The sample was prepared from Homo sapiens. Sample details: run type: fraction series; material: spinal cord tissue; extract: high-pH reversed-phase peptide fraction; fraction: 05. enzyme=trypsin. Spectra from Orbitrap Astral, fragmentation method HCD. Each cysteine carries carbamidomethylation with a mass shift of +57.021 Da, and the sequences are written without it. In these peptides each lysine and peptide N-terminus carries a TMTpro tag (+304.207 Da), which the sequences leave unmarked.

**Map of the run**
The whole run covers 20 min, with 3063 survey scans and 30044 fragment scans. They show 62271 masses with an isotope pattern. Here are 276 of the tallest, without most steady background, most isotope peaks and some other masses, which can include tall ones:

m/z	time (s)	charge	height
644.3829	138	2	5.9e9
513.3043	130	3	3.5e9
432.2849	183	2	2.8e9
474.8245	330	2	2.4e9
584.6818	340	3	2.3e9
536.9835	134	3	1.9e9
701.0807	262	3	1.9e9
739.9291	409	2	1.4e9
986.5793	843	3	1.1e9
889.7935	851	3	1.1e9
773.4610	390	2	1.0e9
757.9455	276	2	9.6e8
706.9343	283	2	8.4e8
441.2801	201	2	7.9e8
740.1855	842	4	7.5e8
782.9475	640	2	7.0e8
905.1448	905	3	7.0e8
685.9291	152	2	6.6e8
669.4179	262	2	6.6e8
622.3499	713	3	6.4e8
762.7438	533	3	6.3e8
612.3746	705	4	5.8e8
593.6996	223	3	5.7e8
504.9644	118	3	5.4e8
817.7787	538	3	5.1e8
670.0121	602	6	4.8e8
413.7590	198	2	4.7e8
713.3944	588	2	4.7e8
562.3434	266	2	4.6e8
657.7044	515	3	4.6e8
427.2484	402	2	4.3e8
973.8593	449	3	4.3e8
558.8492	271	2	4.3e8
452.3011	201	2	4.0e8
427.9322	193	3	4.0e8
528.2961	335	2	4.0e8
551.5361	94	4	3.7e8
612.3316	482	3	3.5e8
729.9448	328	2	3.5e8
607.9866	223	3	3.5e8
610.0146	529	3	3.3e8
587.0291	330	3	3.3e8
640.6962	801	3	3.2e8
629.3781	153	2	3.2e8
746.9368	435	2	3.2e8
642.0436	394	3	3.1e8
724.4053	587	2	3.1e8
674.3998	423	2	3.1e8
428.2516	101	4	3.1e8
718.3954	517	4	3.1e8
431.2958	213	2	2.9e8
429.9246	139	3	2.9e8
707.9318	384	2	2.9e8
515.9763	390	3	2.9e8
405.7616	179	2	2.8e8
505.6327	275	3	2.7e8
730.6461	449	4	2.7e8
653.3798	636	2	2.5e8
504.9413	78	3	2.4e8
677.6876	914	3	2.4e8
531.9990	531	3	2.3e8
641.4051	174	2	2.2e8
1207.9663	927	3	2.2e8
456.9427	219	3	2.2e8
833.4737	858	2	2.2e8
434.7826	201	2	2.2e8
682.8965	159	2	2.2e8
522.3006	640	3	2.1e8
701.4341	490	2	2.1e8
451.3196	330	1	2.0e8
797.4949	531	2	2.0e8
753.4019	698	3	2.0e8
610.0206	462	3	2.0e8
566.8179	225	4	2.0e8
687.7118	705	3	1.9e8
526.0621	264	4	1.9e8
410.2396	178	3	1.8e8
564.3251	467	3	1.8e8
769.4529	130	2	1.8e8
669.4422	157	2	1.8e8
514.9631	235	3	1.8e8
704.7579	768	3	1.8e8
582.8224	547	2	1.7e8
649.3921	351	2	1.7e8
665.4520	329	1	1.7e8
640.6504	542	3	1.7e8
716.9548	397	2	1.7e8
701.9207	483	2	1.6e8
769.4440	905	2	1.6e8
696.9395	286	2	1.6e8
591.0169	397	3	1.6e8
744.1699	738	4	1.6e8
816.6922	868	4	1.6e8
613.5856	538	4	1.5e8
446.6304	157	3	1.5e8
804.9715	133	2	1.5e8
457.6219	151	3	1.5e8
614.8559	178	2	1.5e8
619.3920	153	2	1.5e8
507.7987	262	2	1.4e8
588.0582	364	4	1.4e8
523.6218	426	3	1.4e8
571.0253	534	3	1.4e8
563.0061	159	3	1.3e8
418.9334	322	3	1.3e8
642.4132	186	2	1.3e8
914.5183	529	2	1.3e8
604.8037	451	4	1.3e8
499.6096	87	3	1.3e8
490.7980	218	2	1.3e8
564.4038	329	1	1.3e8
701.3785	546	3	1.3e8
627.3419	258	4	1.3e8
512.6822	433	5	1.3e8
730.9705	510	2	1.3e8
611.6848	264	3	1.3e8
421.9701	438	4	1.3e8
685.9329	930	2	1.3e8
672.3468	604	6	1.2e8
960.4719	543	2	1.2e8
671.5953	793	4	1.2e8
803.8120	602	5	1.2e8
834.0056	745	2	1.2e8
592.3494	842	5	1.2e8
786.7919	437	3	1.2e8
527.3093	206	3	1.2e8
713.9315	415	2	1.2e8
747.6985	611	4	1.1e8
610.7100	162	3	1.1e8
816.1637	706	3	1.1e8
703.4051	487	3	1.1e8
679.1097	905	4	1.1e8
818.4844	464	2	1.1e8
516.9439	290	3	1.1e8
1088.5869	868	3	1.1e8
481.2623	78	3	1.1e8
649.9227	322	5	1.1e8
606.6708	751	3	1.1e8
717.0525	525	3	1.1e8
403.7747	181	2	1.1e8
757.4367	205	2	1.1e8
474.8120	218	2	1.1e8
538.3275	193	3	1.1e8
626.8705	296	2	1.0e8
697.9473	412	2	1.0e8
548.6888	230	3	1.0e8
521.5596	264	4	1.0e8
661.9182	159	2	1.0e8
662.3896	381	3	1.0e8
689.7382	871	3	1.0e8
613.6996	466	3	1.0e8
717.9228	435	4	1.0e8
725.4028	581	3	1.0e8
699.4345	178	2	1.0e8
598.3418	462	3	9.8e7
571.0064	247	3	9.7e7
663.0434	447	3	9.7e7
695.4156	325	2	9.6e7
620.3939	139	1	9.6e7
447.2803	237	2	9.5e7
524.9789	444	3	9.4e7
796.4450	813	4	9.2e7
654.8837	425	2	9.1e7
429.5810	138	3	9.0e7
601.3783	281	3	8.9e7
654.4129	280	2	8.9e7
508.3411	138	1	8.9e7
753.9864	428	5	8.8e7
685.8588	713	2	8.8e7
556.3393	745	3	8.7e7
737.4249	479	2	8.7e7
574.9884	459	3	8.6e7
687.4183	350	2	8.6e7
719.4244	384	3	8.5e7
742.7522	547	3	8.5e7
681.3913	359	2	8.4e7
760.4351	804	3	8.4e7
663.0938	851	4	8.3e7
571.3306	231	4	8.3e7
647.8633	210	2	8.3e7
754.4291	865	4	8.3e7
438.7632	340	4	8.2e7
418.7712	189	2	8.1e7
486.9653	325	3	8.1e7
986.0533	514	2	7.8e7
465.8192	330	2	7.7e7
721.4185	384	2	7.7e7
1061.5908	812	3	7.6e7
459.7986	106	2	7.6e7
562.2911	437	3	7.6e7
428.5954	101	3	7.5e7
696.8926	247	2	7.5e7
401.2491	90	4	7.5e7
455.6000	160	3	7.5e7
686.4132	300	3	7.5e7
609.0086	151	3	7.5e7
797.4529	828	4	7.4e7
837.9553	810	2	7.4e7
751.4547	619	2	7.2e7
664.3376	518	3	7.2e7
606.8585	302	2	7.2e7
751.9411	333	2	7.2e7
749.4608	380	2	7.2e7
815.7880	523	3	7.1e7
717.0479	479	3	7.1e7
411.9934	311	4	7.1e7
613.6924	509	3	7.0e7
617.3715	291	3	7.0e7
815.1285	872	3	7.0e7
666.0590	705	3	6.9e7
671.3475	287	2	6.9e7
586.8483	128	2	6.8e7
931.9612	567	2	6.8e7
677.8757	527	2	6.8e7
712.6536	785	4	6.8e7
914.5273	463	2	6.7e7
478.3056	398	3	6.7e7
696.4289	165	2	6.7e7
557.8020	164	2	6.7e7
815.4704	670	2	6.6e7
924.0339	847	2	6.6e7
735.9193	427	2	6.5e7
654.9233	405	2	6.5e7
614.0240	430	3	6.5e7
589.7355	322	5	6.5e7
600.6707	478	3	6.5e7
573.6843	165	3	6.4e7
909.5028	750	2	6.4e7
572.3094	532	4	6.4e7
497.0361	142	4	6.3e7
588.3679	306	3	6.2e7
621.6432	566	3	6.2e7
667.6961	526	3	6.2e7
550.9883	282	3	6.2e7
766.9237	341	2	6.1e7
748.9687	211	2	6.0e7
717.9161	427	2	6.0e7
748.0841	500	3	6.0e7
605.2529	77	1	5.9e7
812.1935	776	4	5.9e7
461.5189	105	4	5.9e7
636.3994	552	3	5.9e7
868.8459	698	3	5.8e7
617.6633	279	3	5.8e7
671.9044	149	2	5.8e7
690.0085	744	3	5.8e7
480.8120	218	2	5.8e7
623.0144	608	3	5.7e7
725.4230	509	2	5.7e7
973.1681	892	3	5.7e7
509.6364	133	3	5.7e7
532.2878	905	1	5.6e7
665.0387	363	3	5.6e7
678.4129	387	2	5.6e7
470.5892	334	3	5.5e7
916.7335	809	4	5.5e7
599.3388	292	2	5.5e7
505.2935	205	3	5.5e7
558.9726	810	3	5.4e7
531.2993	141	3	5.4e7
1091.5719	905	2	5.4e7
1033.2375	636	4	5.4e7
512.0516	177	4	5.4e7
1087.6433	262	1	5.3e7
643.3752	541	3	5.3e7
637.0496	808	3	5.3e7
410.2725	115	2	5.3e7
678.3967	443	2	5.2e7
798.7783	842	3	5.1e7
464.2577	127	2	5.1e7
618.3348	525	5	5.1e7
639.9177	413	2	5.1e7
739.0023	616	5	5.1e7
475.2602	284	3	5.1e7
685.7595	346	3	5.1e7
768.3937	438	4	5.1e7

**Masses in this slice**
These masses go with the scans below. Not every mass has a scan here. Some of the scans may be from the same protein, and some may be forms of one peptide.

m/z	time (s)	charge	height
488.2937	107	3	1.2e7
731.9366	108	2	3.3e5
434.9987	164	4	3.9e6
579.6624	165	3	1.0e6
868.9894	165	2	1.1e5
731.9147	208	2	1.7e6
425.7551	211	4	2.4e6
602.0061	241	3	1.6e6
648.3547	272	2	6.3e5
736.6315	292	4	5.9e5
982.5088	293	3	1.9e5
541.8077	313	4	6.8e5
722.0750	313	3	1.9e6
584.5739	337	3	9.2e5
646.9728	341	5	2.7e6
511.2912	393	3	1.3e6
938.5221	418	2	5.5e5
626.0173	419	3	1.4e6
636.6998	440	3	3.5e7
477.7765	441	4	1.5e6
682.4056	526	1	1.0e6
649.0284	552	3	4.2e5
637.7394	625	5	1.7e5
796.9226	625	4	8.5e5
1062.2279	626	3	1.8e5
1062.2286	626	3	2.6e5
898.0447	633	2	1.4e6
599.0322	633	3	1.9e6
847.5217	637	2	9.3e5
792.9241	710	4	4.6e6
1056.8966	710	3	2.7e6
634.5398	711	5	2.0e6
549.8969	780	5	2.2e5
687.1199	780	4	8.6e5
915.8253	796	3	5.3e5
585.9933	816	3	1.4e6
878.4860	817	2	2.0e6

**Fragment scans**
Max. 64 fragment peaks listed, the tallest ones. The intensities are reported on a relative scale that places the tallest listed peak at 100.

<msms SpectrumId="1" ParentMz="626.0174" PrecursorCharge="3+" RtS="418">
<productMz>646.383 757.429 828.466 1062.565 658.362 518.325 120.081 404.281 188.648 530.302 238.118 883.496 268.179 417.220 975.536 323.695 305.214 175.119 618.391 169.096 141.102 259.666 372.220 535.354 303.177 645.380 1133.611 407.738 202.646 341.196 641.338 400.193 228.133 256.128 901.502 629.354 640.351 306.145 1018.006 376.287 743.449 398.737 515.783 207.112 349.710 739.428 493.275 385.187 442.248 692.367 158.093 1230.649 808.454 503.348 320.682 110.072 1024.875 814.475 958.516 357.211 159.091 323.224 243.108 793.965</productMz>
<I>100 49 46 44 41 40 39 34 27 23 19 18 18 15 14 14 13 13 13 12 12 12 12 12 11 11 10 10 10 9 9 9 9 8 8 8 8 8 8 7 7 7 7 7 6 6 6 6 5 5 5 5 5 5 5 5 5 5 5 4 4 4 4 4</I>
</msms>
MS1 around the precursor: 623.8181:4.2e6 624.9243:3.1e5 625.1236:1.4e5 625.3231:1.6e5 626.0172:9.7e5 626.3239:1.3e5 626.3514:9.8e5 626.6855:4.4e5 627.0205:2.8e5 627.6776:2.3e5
Peptide call: VNQPASFAVQLNGAR
Probability: 99%
Next best: none
What each peak is:
  120.081 imm. F
  141.102 internal PA-CO
  158.093 y1-NH3+
  169.096 internal PA
  175.119 y1+
  228.133 internal VQ
  238.118 internal PAS-H2O
  243.108 internal NQ
  256.128 internal PAS
  303.177 y3+
  305.214 intact tag
  306.145 internal ASF
  376.287 a1+
  400.193 y4-NH3+
  404.281 b1+
  417.220 y4+
  518.325 b2+
  530.302 y5+
  618.391 a3+
  629.354 b3-NH3+
  641.338 y6-NH3+
  646.383 b3+
  658.362 y6+
  757.429 y7+
  814.475 b5+
  828.466 y8+
  883.496 b6-H2O+
  901.502 b6+
  958.516 y9-NH3+
  975.536 y9+
  1062.565 y10+
  1133.611 y11+
  1230.649 y12+

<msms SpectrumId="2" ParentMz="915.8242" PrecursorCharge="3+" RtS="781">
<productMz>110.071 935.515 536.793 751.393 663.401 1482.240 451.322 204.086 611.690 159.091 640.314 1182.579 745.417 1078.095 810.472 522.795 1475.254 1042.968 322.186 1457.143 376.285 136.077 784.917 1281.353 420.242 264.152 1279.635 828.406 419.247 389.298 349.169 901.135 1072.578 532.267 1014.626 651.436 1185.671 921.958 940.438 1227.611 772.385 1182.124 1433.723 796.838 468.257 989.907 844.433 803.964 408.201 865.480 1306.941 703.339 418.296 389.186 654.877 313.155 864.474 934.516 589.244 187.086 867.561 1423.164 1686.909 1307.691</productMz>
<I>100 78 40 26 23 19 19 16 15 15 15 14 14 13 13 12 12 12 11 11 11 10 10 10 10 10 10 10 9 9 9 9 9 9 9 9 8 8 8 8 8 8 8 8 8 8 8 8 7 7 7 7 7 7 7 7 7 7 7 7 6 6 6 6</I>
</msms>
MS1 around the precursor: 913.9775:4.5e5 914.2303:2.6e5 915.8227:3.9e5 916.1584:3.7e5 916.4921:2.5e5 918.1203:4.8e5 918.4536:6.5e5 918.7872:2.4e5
Peptide call: DSPFIAHILPAPPDCFPDK
Probability: 99%
Next best: none
What each peak is:
  110.071 imm. H
  322.186 internal IAH
  420.242 b1+
  451.322 y1+
  536.793 b7++
  640.314 y8++
  663.401 y3+
  751.393 b4+
  772.385 y11-NH3++
  810.472 y4+
  864.474 b5+
  865.480 b5+ 13C
  935.515 b6+
  1072.578 b7+
  1182.579 y7+
  1185.671 b8+
  1279.635 y8+

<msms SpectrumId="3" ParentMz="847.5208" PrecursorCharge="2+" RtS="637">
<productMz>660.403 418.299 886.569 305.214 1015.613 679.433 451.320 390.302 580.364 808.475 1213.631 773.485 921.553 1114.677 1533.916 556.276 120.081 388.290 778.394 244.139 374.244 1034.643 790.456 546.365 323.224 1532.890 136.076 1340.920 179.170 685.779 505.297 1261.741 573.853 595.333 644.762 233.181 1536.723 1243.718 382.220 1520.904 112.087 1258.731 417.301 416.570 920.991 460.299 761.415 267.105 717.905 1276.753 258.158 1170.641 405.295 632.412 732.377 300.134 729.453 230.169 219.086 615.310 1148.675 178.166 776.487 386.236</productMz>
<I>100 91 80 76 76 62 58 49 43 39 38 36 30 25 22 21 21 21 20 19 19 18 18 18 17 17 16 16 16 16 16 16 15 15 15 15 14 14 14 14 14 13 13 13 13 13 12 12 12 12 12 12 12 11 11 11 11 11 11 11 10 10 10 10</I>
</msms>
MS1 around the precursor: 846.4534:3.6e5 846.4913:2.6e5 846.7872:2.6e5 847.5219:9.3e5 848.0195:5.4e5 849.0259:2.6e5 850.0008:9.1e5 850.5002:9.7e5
Peptide call: LQNILEVEK
Probability: 99%
Next best: none
What each peak is:
  305.214 intact tag
  390.302 a1+
  418.299 b1+
  451.320 y1+
  580.364 y2+
  632.412 a3+
  660.403 b3+
  679.433 y3+
  773.485 b4+
  808.475 y4+
  886.569 b5+
  921.553 y5+
  1015.613 b6+
  1034.643 y6+
  1114.677 b7+
  1243.718 b8+
  1258.731 y8-H2O+
  1276.753 y8+

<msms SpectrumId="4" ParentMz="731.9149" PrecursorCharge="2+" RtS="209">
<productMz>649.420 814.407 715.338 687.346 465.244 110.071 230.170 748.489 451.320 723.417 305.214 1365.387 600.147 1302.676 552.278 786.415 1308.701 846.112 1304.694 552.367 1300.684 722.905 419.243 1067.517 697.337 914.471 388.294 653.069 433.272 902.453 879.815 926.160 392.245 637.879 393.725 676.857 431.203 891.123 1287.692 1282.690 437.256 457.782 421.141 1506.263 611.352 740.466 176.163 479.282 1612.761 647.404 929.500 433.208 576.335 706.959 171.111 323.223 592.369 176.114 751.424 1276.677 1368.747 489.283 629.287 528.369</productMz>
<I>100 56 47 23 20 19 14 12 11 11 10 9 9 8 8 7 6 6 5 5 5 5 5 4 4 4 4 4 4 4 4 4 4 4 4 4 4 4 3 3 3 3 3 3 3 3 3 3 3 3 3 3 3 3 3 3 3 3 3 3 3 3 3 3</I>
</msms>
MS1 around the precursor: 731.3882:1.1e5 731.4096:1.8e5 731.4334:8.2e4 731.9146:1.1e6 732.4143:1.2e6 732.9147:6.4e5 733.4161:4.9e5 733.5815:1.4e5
Peptide call: CSYVPTK
Probability: 99%
Next best: none
What each peak is:
  305.214 intact tag
  451.320 y1+
  465.244 b1+
  552.278 b2+
  552.367 y2+
  649.420 y3+
  687.346 a3+
  715.338 b3+
  722.905 parent-H2O++
  748.489 y4+
  786.415 a4+
  814.407 b4+

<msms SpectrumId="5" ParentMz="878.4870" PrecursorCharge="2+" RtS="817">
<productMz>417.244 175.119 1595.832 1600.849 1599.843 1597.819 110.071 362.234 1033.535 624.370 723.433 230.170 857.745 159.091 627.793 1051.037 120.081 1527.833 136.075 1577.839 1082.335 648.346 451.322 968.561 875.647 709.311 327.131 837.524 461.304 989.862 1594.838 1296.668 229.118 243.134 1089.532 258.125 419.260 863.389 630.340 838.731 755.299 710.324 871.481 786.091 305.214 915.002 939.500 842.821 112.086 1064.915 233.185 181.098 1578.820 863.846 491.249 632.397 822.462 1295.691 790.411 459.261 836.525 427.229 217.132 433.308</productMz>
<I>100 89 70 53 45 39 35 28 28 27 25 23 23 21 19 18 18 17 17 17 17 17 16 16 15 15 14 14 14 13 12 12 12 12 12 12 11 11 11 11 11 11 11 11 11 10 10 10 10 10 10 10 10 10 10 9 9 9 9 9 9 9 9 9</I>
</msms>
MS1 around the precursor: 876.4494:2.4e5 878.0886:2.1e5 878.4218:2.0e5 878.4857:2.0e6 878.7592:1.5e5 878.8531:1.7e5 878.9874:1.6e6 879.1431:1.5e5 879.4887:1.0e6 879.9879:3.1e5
Peptide call: GVYVLMSGLDLER
Probability: 99%
Next best: none
What each peak is:
  112.086 imm. R-NH3
  136.075 imm. Y
  175.119 y1+
  305.214 intact tag
  362.234 b1+
  417.244 y3+
  433.308 a2+
  461.304 b2+
  624.370 b3+
  648.346 y11++
  723.433 b4+
  836.525 b5+
  1033.535 y9+
  1295.691 y11+

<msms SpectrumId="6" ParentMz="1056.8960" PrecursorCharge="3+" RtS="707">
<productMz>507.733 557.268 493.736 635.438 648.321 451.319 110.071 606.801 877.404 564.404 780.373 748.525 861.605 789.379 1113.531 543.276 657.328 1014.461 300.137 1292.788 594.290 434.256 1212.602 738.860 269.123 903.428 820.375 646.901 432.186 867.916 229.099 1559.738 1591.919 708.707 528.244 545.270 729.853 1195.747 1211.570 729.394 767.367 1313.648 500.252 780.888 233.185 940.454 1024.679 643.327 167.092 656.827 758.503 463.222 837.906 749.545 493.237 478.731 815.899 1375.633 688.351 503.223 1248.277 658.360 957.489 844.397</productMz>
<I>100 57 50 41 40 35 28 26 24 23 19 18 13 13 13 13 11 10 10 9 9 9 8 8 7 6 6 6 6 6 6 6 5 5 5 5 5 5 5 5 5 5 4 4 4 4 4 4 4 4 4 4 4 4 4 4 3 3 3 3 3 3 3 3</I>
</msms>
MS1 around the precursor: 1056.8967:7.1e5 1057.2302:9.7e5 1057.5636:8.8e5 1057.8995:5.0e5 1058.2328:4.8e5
Peptide call: ECPEGHVVTYTPMAPGNYLIAIK
Probability: 99%
Next best: none
What each peak is:
  110.071 imm. H
  229.099 internal PM
  269.123 internal PGN
  300.137 internal PMA
  432.186 internal PGNY
  434.256 b1+
  451.319 y1+
  507.733 b6++
  545.270 internal PGNYL
  557.268 b7++
  564.404 y2+
  594.290 b2+
  606.801 b8++
  635.438 y3+
  646.901 y9++
  648.321 b9-H2O++
  657.328 b9++
  658.360 internal PGNYLI
  729.853 b10-H2O++
  738.860 b10++
  748.525 y4+
  780.373 b11-H2O++
  789.379 b11++
  820.375 b4+
  837.906 b12++
  861.605 y5+
  877.404 b5+
  903.428 b13++
  1014.461 b6+
  1024.679 y6+
  1113.531 b7+
  1195.747 y8+
  1212.602 b8+
  1292.788 y9+
  1313.648 b9+
  1559.738 b11-H2O+
  1591.919 y12+

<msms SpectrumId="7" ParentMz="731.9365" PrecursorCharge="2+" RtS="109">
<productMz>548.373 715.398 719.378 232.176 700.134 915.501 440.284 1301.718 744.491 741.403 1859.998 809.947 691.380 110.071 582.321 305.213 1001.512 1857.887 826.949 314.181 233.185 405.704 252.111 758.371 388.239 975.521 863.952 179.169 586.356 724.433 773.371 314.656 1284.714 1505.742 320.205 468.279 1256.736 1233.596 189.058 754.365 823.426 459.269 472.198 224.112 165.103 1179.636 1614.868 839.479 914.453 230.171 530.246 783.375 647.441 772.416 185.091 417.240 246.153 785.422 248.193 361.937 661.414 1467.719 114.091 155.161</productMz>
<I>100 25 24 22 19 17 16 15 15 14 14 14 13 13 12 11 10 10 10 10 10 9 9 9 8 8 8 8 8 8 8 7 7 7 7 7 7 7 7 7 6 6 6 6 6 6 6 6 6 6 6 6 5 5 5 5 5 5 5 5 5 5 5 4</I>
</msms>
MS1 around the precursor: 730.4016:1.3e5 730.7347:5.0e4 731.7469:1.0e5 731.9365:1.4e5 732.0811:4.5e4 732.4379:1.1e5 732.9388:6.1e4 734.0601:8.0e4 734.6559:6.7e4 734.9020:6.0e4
Peptide call: YGGHPVPK
Probability: 99%
Next best: none
What each peak is:
  110.071 imm. H
  252.111 internal GGH
  305.213 intact tag
  440.284 a1+
  468.279 b1+
  548.373 y2+
  582.321 b3+
  647.441 y3+
  691.380 a4+
  719.378 b4+
  744.491 y4+
  915.501 b6+

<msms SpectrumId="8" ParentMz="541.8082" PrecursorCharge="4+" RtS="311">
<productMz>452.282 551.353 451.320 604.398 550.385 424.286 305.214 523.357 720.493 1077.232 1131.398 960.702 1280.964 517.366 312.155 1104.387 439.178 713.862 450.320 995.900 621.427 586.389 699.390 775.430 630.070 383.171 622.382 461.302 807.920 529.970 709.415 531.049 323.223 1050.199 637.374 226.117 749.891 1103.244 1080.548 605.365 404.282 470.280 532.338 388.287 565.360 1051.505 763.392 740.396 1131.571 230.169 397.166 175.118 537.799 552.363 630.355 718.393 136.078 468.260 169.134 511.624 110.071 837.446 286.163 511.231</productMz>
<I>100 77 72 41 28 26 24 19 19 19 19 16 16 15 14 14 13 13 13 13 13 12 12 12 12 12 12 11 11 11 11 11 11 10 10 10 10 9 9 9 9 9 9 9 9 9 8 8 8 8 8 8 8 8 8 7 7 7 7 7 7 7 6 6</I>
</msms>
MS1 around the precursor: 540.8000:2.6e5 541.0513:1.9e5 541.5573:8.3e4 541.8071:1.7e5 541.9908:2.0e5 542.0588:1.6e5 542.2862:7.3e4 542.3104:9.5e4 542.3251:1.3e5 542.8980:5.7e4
Peptide call: FVPQEM[+15.9949]GPHTVAVK
Probability: 99%
Next best: none
What each peak is:
  110.071 imm. H
  226.117 internal PQ
  305.214 intact tag
  424.286 a1+
  439.178 internal M[+15.9949]GPH
  451.320 y1+
  452.282 b1+
  523.357 a2+
  550.385 y2+
  551.353 b2+
  604.398 y3-NH3+
  621.427 y3+
  630.355 y9++
  713.862 b10-H2O++
  720.493 y4+
  749.891 y11-H2O++
  763.392 b11-H2O++
  807.920 b12++

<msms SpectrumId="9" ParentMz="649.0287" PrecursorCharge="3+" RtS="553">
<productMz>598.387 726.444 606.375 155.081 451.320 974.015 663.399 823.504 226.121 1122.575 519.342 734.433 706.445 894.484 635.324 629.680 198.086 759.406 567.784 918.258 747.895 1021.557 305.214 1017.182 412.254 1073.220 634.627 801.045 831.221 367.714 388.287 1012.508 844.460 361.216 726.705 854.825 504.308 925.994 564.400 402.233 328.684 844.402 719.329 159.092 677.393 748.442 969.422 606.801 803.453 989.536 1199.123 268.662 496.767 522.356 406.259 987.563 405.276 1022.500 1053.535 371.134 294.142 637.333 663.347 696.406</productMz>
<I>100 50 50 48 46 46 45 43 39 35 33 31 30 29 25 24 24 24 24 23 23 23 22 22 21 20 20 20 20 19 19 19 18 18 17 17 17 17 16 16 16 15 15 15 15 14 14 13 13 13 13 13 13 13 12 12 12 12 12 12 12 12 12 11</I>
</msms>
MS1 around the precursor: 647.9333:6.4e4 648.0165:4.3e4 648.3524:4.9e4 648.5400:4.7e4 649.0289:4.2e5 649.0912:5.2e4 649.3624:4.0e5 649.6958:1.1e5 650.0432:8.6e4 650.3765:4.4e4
Peptide call: TLSGACLDPGAFK
Probability: 99%
Next best: none
What each peak is:
  305.214 intact tag
  406.259 b1+
  412.254 y5++
  451.320 y1+
  519.342 b2+
  598.387 y2+
  606.375 b3+
  663.399 b4+
  706.445 a5+
  726.444 y4+
  734.433 b5+
  823.504 y5+
  989.536 b7-H2O+
  1122.575 b8+

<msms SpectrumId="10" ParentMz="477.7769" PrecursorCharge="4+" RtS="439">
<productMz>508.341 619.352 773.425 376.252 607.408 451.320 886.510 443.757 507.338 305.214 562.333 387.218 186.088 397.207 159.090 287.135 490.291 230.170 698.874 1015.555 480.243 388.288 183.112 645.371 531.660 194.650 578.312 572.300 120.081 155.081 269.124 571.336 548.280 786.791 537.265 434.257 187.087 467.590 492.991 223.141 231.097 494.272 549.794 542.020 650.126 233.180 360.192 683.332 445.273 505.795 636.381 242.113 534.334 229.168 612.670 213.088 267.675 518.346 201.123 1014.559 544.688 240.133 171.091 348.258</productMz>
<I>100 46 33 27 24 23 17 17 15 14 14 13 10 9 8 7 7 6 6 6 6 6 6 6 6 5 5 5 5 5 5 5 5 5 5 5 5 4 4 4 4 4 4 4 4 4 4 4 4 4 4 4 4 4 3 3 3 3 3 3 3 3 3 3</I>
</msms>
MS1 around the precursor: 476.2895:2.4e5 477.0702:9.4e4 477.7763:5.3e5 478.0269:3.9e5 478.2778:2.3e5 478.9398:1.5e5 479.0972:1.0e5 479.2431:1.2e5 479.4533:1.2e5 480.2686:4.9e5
Peptide call: AWGPGLETGQVGK
Probability: 99%
Next best: none
What each peak is:
  155.081 internal GP
  159.090 imm. W
  186.088 internal GQ
  213.088 internal ET-H2O
  231.097 internal ET
  269.124 internal TGQ-H2O
  287.135 internal TGQ
  305.214 intact tag
  348.258 a1+
  376.252 b1+
  397.207 internal PGLE
  451.320 y1+
  508.341 y2+
  534.334 a2+
  562.333 b2+
  607.408 y3+
  619.352 b3+
  645.371 y10++
  773.425 b5+
  886.510 b6+
  1015.555 b7+

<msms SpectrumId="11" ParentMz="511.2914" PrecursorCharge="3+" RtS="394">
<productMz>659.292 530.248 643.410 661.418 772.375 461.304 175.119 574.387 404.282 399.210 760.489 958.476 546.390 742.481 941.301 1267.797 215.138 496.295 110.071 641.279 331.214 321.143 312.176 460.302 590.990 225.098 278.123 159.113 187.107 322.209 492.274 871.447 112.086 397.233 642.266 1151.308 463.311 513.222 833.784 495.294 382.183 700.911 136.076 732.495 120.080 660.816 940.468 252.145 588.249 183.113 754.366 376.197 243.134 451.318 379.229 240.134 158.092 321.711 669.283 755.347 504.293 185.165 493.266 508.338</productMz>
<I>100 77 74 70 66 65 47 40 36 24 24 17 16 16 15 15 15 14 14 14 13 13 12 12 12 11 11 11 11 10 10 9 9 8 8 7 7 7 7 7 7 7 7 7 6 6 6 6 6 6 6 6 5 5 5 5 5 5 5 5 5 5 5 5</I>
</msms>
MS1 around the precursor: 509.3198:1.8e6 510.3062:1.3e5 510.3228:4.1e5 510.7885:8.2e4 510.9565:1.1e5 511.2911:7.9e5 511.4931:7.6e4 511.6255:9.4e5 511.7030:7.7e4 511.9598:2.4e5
Peptide call: VGISVLEMSHR
Probability: 99%
Next best: none
What each peak is:
  110.071 imm. H
  112.086 imm. R-NH3
  158.092 y1-NH3+
  159.113 internal SV-CO
  175.119 y1+
  187.107 internal SV
  215.138 internal LE-CO
  225.098 internal SH
  243.134 internal LE
  312.176 y2+
  321.143 y5-H2O++
  382.183 y3-NH3+
  399.210 y3+
  404.282 b1+
  461.304 b2+
  513.222 y4-NH3+
  530.248 y4+
  546.390 a3+
  574.387 b3+
  641.279 y5-H2O+
  642.266 y5-NH3+
  643.410 b4-H2O+
  659.292 y5+
  661.418 b4+
  732.495 a5+
  742.481 b5-H2O+
  754.366 y6-H2O+
  755.347 y6-NH3+
  760.489 b5+
  772.375 y6+
  871.447 y7+
  940.468 y8-H2O+
  958.476 y8+

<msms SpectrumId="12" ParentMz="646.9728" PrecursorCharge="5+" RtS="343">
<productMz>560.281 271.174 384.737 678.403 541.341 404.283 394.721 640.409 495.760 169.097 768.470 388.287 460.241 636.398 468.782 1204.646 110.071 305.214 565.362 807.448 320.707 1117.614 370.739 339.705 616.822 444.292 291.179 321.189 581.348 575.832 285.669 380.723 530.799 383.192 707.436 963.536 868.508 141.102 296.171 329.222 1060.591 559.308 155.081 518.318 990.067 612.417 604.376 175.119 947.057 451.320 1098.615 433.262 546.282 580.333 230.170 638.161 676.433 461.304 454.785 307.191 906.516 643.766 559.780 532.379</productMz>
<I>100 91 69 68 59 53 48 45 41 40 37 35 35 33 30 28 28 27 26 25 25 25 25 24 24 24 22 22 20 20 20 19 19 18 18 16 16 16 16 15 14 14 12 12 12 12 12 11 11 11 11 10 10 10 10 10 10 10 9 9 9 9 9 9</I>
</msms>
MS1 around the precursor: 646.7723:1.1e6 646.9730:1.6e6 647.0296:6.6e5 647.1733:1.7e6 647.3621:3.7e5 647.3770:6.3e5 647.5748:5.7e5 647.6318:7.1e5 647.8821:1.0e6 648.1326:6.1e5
Peptide call: VHVQPAVDTSGVKVSGPGVEPHGVLR selected as M+1
Probability: 99%
Next best: none
What each peak is:
  110.071 imm. H
  141.102 internal PA-CO
  155.081 internal GP
  169.097 internal PA
  175.119 y1+
  271.174 b2++
  291.179 y5++
  305.214 intact tag
  320.707 b3++
  339.705 y6++
  383.192 internal PAVD
  384.737 b4++
  404.283 b1+
  433.262 b5++
  444.292 y4+
  468.782 b6++
  518.318 b7++
  530.799 y10++
  532.379 internal VK
  541.341 b2+
  559.308 y11++
  575.832 b8++
  581.348 y5+
  612.417 a3+
  640.409 b3+
  676.433 internal SGVK
  678.403 y6+
  768.470 b4+
  807.448 y7+
  868.508 y14++
  906.516 y8+
  963.536 y9+
  990.067 y17++
  1060.591 y10+
  1117.614 y11+
  1204.646 y12+

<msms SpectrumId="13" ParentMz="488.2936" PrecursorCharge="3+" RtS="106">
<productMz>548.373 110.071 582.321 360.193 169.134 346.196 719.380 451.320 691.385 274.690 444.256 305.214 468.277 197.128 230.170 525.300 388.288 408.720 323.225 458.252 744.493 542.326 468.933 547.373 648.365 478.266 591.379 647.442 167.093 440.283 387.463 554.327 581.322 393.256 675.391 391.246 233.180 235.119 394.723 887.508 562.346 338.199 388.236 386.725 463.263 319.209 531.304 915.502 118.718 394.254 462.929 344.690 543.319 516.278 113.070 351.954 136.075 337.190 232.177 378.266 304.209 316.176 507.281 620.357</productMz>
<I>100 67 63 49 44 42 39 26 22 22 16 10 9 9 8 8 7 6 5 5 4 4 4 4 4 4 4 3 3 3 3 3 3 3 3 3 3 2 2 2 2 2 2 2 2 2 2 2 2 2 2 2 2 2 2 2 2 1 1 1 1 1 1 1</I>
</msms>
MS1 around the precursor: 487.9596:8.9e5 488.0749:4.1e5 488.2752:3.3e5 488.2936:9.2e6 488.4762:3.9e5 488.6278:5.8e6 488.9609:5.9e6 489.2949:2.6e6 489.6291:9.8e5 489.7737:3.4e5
Same neutral mass as scan 7, in a different charge state and at about the same time. Recurring here: scan 7's b1+, b3+, b4+, b6+, y2+, y3+ and y4+.
Peptide call: YGGHPVPK
Probability: 99%
Next best: none
What each peak is:
  110.071 imm. H
  136.075 imm. Y
  169.134 internal PV-CO
  197.128 internal PV
  235.119 internal HP
  274.690 y2++
  305.214 intact tag
  360.193 b4++
  408.720 b5++
  440.283 a1+
  451.320 y1+
  458.252 b6++
  468.277 b1+
  525.300 b2+
  548.373 y2+
  554.327 a3+
  582.321 b3+
  647.442 y3+
  691.385 a4+
  719.380 b4+
  744.493 y4+
  887.508 a6+
  915.502 b6+

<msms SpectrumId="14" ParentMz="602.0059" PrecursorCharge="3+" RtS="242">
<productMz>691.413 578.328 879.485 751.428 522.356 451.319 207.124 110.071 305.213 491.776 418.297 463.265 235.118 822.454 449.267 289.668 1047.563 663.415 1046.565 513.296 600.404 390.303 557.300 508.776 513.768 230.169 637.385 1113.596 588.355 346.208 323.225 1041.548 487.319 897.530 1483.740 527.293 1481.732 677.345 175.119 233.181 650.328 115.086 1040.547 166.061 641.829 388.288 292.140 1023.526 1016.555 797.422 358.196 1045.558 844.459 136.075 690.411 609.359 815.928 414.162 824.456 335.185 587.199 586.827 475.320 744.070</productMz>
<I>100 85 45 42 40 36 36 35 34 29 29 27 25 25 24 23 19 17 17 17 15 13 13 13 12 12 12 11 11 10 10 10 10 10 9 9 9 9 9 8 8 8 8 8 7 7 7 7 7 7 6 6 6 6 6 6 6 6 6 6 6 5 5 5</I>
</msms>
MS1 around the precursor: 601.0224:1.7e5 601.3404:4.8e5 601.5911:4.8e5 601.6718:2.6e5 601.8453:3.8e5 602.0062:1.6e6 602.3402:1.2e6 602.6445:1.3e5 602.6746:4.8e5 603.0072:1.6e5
Peptide call: ICLPHGAGGDAK
Probability: 99%
Next best: none
What each peak is:
  110.071 imm. H
  207.124 internal PH-CO
  235.118 internal PH
  292.140 internal PHG
  305.213 intact tag
  390.303 a1+
  418.297 b1+
  451.319 y1+
  463.265 b5++
  491.776 b6++
  508.776 y8++
  522.356 y2+
  527.293 b7++
  557.300 y9++
  578.328 b2+
  637.385 y3+
  641.829 b10++
  663.415 a3+
  677.345 b11++
  691.413 b3+
  751.428 y5+
  879.485 y7+
  1113.596 y9+

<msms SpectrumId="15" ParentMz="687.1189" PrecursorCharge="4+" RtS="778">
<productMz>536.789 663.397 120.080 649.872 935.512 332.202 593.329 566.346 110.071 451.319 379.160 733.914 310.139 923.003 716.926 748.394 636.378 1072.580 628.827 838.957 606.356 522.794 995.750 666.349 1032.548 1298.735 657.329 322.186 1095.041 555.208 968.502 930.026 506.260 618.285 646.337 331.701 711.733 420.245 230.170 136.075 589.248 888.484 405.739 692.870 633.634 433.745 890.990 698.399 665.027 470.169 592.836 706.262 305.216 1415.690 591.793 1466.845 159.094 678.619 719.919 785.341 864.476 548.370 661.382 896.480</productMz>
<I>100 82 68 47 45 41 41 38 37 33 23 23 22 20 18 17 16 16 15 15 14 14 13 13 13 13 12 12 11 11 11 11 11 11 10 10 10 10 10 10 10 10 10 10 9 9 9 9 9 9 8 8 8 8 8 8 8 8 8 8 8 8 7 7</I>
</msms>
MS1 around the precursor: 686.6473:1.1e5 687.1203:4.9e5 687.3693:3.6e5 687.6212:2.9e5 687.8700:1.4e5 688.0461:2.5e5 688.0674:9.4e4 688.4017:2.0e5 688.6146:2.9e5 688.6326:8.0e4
Same neutral mass as scan 2, at another charge and at about the same time. Shared peaks include that scan's b1+, b5+, b6+, b7+, b7++, y1+ and y3+.
Peptide call: DSPFIAHILPAPPDCFPDK
Probability: 99%
Next best: none
What each peak is:
  110.071 imm. H
  120.080 imm. F
  305.216 intact tag
  310.139 internal PPD
  322.186 internal IAH
  332.202 y3++
  405.739 y4++
  420.245 b1+
  451.319 y1+
  470.169 internal PPDC
  536.789 b7++
  566.346 y2+
  591.793 y7++
  593.329 b8++
  649.872 b9++
  663.397 y3+
  698.399 b10++
  733.914 b11++
  864.476 b5+
  888.484 b14++
  935.512 b6+
  968.502 b15++
  1072.580 b7+
  1298.735 b9+

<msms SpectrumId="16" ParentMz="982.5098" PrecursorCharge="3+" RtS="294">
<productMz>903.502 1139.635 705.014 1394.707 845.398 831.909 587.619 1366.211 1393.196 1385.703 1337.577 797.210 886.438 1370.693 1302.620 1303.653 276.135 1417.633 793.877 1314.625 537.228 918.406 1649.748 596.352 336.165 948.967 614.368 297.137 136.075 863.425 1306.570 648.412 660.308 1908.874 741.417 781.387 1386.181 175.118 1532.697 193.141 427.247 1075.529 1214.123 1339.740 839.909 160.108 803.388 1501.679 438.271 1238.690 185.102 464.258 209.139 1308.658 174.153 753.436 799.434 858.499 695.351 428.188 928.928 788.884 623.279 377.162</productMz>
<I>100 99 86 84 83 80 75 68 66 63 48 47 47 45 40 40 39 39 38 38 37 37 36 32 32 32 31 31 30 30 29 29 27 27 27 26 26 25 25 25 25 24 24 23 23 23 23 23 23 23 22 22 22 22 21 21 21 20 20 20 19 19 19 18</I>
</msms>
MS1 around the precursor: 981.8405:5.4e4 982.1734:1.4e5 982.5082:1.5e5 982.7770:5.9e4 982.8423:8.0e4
Peptide call: CTYRPAMEGPHTVHVAFAGAPITR selected as M+2
Probability: 85%
Next best: none
What each peak is:
  136.075 imm. Y
  175.118 y1+
  596.352 y6-H2O+
  614.368 y6+
  793.877 b11-H2O++
  903.502 y9+
  1139.635 y11+
  1238.690 y12+
  1339.740 y13+

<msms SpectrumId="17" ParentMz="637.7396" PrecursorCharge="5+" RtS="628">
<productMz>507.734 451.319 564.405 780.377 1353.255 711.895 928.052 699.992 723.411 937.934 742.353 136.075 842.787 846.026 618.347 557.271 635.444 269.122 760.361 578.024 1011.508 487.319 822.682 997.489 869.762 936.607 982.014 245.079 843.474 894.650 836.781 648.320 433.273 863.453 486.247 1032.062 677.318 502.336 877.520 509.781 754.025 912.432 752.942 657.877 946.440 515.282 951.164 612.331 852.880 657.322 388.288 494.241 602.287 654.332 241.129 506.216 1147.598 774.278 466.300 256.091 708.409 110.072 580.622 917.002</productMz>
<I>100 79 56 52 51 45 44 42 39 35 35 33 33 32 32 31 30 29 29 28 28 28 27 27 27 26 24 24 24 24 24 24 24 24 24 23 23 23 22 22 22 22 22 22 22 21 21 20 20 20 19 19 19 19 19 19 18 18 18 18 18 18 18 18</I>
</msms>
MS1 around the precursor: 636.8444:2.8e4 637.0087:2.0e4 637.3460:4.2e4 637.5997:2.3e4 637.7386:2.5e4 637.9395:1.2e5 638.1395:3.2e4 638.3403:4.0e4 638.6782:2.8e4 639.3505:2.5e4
Relative to scan 6, the neutral mass is about 16.00 Da heavier. Shared peaks include scan 6's b6++, b7++, b9++, y1+, y2+ and y3+.
Peptide call: ECPEGHVVTYTPM[+15.9949]APGNYLIAIK
Probability: 90%
Next best: none
What each peak is:
  110.072 imm. H
  136.075 imm. Y
  269.122 internal PGN
  451.319 y1+
  507.734 b6++
  557.271 b7++
  564.405 y2+
  635.444 y3+
  648.320 b9-H2O++
  657.322 b9++
  780.377 b11-H2O++
  937.934 b14-H2O++

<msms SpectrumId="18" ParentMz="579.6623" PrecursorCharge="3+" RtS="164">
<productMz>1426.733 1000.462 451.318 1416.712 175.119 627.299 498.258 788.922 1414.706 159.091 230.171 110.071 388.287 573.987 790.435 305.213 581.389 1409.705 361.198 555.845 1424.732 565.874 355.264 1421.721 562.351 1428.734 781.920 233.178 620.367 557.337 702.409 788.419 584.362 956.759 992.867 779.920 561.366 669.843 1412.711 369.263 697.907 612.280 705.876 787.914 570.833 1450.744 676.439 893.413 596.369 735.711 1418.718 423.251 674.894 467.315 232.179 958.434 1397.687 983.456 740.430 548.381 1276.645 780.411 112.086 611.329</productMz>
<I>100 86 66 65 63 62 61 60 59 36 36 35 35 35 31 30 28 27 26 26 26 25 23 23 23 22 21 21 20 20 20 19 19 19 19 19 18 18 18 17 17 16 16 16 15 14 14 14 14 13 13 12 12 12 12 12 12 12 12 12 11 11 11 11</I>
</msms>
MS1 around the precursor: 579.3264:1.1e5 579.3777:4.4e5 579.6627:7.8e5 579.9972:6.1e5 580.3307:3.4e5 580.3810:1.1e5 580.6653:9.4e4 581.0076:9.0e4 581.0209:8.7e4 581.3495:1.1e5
Peptide call: KPFEEHWR
Probability: 98%
Next best: none
What each peak is:
  110.071 imm. H
  112.086 imm. R-NH3
  159.091 imm. W
  175.119 y1+
  305.213 intact tag
  361.198 y2+
  369.263 b1++
  498.258 y3+
  555.845 b4++
  573.987 parent-NH3+++
  620.367 b5++
  627.299 y4+
  1000.462 y7+

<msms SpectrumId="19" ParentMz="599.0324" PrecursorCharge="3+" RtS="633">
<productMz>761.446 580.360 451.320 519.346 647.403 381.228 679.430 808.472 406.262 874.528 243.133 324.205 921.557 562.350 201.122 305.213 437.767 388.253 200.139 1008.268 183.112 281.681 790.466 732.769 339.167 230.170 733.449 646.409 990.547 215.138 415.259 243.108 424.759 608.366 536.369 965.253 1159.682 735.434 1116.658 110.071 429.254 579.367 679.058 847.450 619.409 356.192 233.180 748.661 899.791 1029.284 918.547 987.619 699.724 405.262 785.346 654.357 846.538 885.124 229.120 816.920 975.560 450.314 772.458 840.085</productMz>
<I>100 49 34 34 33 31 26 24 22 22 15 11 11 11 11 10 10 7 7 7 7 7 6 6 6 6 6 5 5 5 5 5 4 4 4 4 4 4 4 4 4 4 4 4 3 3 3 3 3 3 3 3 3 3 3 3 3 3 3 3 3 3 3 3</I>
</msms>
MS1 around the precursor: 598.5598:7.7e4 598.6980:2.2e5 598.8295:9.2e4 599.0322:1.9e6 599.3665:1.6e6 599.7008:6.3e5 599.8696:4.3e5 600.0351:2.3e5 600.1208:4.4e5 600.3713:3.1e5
Against scan 3, this peptide measures about 101.05 Da heavier. Shared peaks include scan 3's y1+, y2+, y3+, y4+ and y5+. Shifted by that mass: scan 3's b1+ to 519.346 (b2+ here), b3+ to 761.446 (b4+ here), b4+ to 874.528 (b5+ here), b5+ to 987.619 (b6+ here), b6+ to 1116.658 (b7+ here).
Peptide call: TLQNILEVEK
Probability: 99%
Next best: none
What each peak is:
  201.122 internal EV-CO
  215.138 internal LE-CO
  229.120 internal EV
  243.108 internal QN
  243.133 internal LE
  281.681 y2-H2O++
  305.213 intact tag
  356.192 internal LQN
  406.262 b1+
  451.320 y1+
  519.346 b2+
  562.350 y2-H2O+
  580.360 y2+
  619.409 a3+
  647.403 b3+
  679.430 y3+
  733.449 a4+
  761.446 b4+
  790.466 y4-H2O+
  808.472 y4+
  846.538 a5+
  874.528 b5+
  921.557 y5+
  987.619 b6+
  1116.658 b7+

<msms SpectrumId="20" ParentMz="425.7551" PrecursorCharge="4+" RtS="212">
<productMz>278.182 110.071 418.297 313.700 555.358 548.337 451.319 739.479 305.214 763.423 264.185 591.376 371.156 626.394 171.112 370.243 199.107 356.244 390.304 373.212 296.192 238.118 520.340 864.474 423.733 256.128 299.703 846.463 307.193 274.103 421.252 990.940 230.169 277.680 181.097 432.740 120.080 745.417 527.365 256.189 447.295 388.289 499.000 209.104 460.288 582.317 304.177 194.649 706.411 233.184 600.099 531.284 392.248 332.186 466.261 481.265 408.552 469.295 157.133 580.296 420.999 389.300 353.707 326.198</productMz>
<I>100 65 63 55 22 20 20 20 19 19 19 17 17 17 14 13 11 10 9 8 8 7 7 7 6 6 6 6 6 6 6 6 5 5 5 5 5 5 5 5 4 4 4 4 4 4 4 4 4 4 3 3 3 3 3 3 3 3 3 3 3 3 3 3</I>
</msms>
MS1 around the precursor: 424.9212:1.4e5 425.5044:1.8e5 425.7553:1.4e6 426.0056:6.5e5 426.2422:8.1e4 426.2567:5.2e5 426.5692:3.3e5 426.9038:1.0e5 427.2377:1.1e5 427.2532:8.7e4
Peptide call: IHALPTGDAS[-18.0106]K
Probability: 90%
Next best: none
What each peak is:
  110.071 imm. H
  171.112 internal PT-CO
  181.097 internal PT-H2O
  199.107 internal PT
  209.104 internal HA
  238.118 internal PTG-H2O
  256.128 internal PTG
  274.103 internal TGD
  278.182 b2++
  296.192 y3++
  305.214 intact tag
  313.700 b3++
  353.707 y4++
  370.243 b4++
  371.156 internal PTGD
  373.212 y5-H2O++
  390.304 a1+
  418.297 b1+
  421.252 parent-H2O++++
  423.733 y6-H2O++
  432.740 y6++
  451.319 y1+
  460.288 b6-H2O++
  469.295 b6++
  481.265 y7++
  520.340 y2+
  527.365 a2+
  555.358 b2+
  591.376 y3+
  626.394 b3+
  706.411 y4+
  739.479 b4+
  745.417 y5-H2O+
  763.423 y5+
  846.463 y6-H2O+
  864.474 y6+

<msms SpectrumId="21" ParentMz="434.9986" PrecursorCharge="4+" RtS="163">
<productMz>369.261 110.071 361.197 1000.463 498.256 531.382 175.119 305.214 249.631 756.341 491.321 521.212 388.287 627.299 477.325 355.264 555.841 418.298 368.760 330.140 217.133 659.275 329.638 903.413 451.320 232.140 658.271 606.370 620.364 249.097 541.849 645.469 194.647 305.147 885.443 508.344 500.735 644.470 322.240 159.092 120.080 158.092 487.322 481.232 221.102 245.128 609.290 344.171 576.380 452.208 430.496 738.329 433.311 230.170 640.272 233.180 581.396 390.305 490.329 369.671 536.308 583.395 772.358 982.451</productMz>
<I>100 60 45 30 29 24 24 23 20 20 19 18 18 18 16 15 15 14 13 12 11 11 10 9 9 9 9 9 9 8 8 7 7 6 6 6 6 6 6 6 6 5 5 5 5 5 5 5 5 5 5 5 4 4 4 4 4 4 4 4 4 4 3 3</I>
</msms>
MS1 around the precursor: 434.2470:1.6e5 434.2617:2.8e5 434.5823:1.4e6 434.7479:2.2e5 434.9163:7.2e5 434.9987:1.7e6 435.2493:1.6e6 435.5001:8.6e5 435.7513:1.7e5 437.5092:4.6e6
The same neutral mass as scan 18, in a different charge state and at about the same time. Shared peaks include that scan's b1++, b4++, b5++, y1+, y2+, y3+, y4+ and y7+.
Peptide call: KPFEEHWR
Probability: 99%
Next best: none
What each peak is:
  110.071 imm. H
  120.080 imm. F
  158.092 y1-NH3+
  159.092 imm. W
  175.119 y1+
  217.133 internal PF-CO
  245.128 internal PF
  249.631 y3++
  305.147 y4-H2O++
  305.214 intact tag
  344.171 y2-NH3+
  361.197 y2+
  369.261 b1++
  369.671 y5-H2O++
  430.496 parent-H2O++++
  452.208 y6++
  481.232 y3-NH3+
  491.321 b3++
  498.256 y3+
  500.735 y7++
  555.841 b4++
  609.290 y4-H2O+
  620.364 b5++
  627.299 y4+
  640.272 internal PFEEH
  738.329 y5-H2O+
  756.341 y5+
  903.413 y6+
  982.451 y7-H2O+
  1000.463 y7+

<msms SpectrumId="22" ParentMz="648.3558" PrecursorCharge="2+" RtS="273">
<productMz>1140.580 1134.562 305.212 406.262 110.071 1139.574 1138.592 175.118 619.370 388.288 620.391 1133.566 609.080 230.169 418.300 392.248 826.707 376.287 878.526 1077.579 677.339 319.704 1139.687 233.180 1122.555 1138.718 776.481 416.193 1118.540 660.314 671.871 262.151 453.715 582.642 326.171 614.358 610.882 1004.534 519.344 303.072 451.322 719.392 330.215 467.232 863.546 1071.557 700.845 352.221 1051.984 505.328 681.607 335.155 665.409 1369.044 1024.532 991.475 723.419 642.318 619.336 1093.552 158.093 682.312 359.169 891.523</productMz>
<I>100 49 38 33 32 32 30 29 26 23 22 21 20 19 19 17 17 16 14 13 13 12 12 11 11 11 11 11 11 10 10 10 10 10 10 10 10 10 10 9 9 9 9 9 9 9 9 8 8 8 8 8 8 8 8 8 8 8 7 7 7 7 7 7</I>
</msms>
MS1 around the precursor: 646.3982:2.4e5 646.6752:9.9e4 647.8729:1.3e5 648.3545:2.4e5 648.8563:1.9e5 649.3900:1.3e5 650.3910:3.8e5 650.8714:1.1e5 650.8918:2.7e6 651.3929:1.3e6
Peptide call: SINPFGNSR
Probability: 90%
Next best: none
What each peak is:
  158.093 y1-NH3+
  175.118 y1+
  262.151 y2+
  305.212 intact tag
  359.169 y3-NH3+
  392.248 b1+
  416.193 y4-NH3+
  505.328 b2+
  619.370 b3+
  660.314 y6-NH3+
  677.339 y6+

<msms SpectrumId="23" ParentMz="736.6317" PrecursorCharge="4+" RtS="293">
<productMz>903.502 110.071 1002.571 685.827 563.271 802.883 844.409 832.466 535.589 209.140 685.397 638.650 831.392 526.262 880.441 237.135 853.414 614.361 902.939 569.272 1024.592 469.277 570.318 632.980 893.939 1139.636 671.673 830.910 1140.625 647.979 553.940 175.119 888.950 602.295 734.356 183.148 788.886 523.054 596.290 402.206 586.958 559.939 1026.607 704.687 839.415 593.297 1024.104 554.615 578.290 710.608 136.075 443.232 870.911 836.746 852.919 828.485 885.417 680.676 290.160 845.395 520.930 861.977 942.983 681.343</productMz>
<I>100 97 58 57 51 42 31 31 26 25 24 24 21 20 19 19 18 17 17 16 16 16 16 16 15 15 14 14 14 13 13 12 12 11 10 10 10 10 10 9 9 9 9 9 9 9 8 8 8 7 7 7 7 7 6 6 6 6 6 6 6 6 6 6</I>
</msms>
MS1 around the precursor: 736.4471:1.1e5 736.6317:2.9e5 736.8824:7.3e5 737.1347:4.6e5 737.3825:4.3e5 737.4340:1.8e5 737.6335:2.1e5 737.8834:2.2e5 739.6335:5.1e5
Peptide call: CTYRPAMEGPHTVHVAFAGAPITR
Probability: 99%
Next best: none
What each peak is:
  110.071 imm. H
  136.075 imm. Y
  175.119 y1+
  209.140 internal VH-CO
  237.135 internal VH
  443.232 b4++
  469.277 y4-NH3+
  535.589 b11+++
  569.272 b12+++
  570.318 y11++
  602.295 b13+++
  614.361 y6+
  647.979 b14+++
  685.397 y7+
  685.827 b9++
  704.687 b16+++
  734.356 b10++
  802.883 b11++
  832.466 y8+
  844.409 b12-H2O++
  853.414 b12++
  893.939 b13-H2O++
  902.939 b13++
  903.502 y9+
  1002.571 y10+
  1139.636 y11+

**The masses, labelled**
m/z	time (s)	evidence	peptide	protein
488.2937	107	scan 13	YGGHPVPK	FLNC
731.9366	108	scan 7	YGGHPVPK	FLNC
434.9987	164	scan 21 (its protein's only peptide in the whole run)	KPFEEHWR	SDHA (rests on one peptide)
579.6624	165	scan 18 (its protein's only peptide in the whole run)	KPFEEHWR	SDHA (rests on one peptide)
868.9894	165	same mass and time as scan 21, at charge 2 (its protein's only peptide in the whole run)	KPFEEHWR	SDHA (rests on one peptide)
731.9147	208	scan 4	CSYVPTK	FLNC
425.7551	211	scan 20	IHALPTGDAS[-18.0106]K	FLNC
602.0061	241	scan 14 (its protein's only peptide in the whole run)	ICLPHGAGGDAK	PLXND1 (rests on one peptide)
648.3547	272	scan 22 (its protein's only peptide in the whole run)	SINPFGNSR	CLCN4 (or a close relative) (rests on one peptide)
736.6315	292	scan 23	CTYRPAMEGPHTVHVAFAGAPITR	FLNC
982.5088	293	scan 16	CTYRPAMEGPHTVHVAFAGAPITR selected as M+2	FLNC
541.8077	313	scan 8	FVPQEM[+15.9949]GPHTVAVK	FLNC
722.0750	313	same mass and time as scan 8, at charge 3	FVPQEM[+15.9949]GPHTVAVK	FLNC
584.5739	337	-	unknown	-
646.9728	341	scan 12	VHVQPAVDTSGVKVSGPGVEPHGVLR selected as M+1	FLNC
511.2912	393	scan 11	VGISVLEMSHR	PSAT1
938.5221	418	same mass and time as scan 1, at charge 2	VNQPASFAVQLNGAR	FLNC
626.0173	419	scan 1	VNQPASFAVQLNGAR	FLNC
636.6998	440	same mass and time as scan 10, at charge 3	AWGPGLETGQVGK	FLNC
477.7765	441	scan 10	AWGPGLETGQVGK	FLNC
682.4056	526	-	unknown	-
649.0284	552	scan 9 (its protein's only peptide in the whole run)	TLSGACLDPGAFK	ETFDH (rests on one peptide)
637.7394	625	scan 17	ECPEGHVVTYTPM[+15.9949]APGNYLIAIK	FLNC
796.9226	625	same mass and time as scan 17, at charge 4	ECPEGHVVTYTPM[+15.9949]APGNYLIAIK	FLNC
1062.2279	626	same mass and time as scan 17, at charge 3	ECPEGHVVTYTPM[+15.9949]APGNYLIAIK	FLNC
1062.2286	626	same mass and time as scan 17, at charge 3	ECPEGHVVTYTPM[+15.9949]APGNYLIAIK	FLNC
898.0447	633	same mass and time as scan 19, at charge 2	TLQNILEVEK	GLTP
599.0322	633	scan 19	TLQNILEVEK	GLTP
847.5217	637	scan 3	LQNILEVEK	GLTP
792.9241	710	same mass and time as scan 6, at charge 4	ECPEGHVVTYTPMAPGNYLIAIK	FLNC
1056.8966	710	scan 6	ECPEGHVVTYTPMAPGNYLIAIK	FLNC
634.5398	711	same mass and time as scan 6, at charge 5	ECPEGHVVTYTPMAPGNYLIAIK	FLNC
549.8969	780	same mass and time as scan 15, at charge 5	DSPFIAHILPAPPDCFPDK	FLNC
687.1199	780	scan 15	DSPFIAHILPAPPDCFPDK	FLNC
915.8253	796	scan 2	DSPFIAHILPAPPDCFPDK	FLNC
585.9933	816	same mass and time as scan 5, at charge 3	GVYVLMSGLDLER	IVD
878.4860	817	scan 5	GVYVLMSGLDLER	IVD

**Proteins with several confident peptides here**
- Scans 1, 2, 4, 6, 7, 8, 10, 12, 13, 15, 16, 17, 20 and 23: 10 peptides of Filamin-C (FLNC, Q14315). These scans cover residues 438-461, 576-588, 651-669, 728-734, 1230-1237, 1242-1267, 1628-1638, 2278-2291, 2423-2437 and 2554-2576 of its 2725 residues.
- Scans 3 and 19: 2 peptides of Glycolipid transfer protein (GLTP, Q9NZD2). These scans cover residues 69-78 of its 209 residues.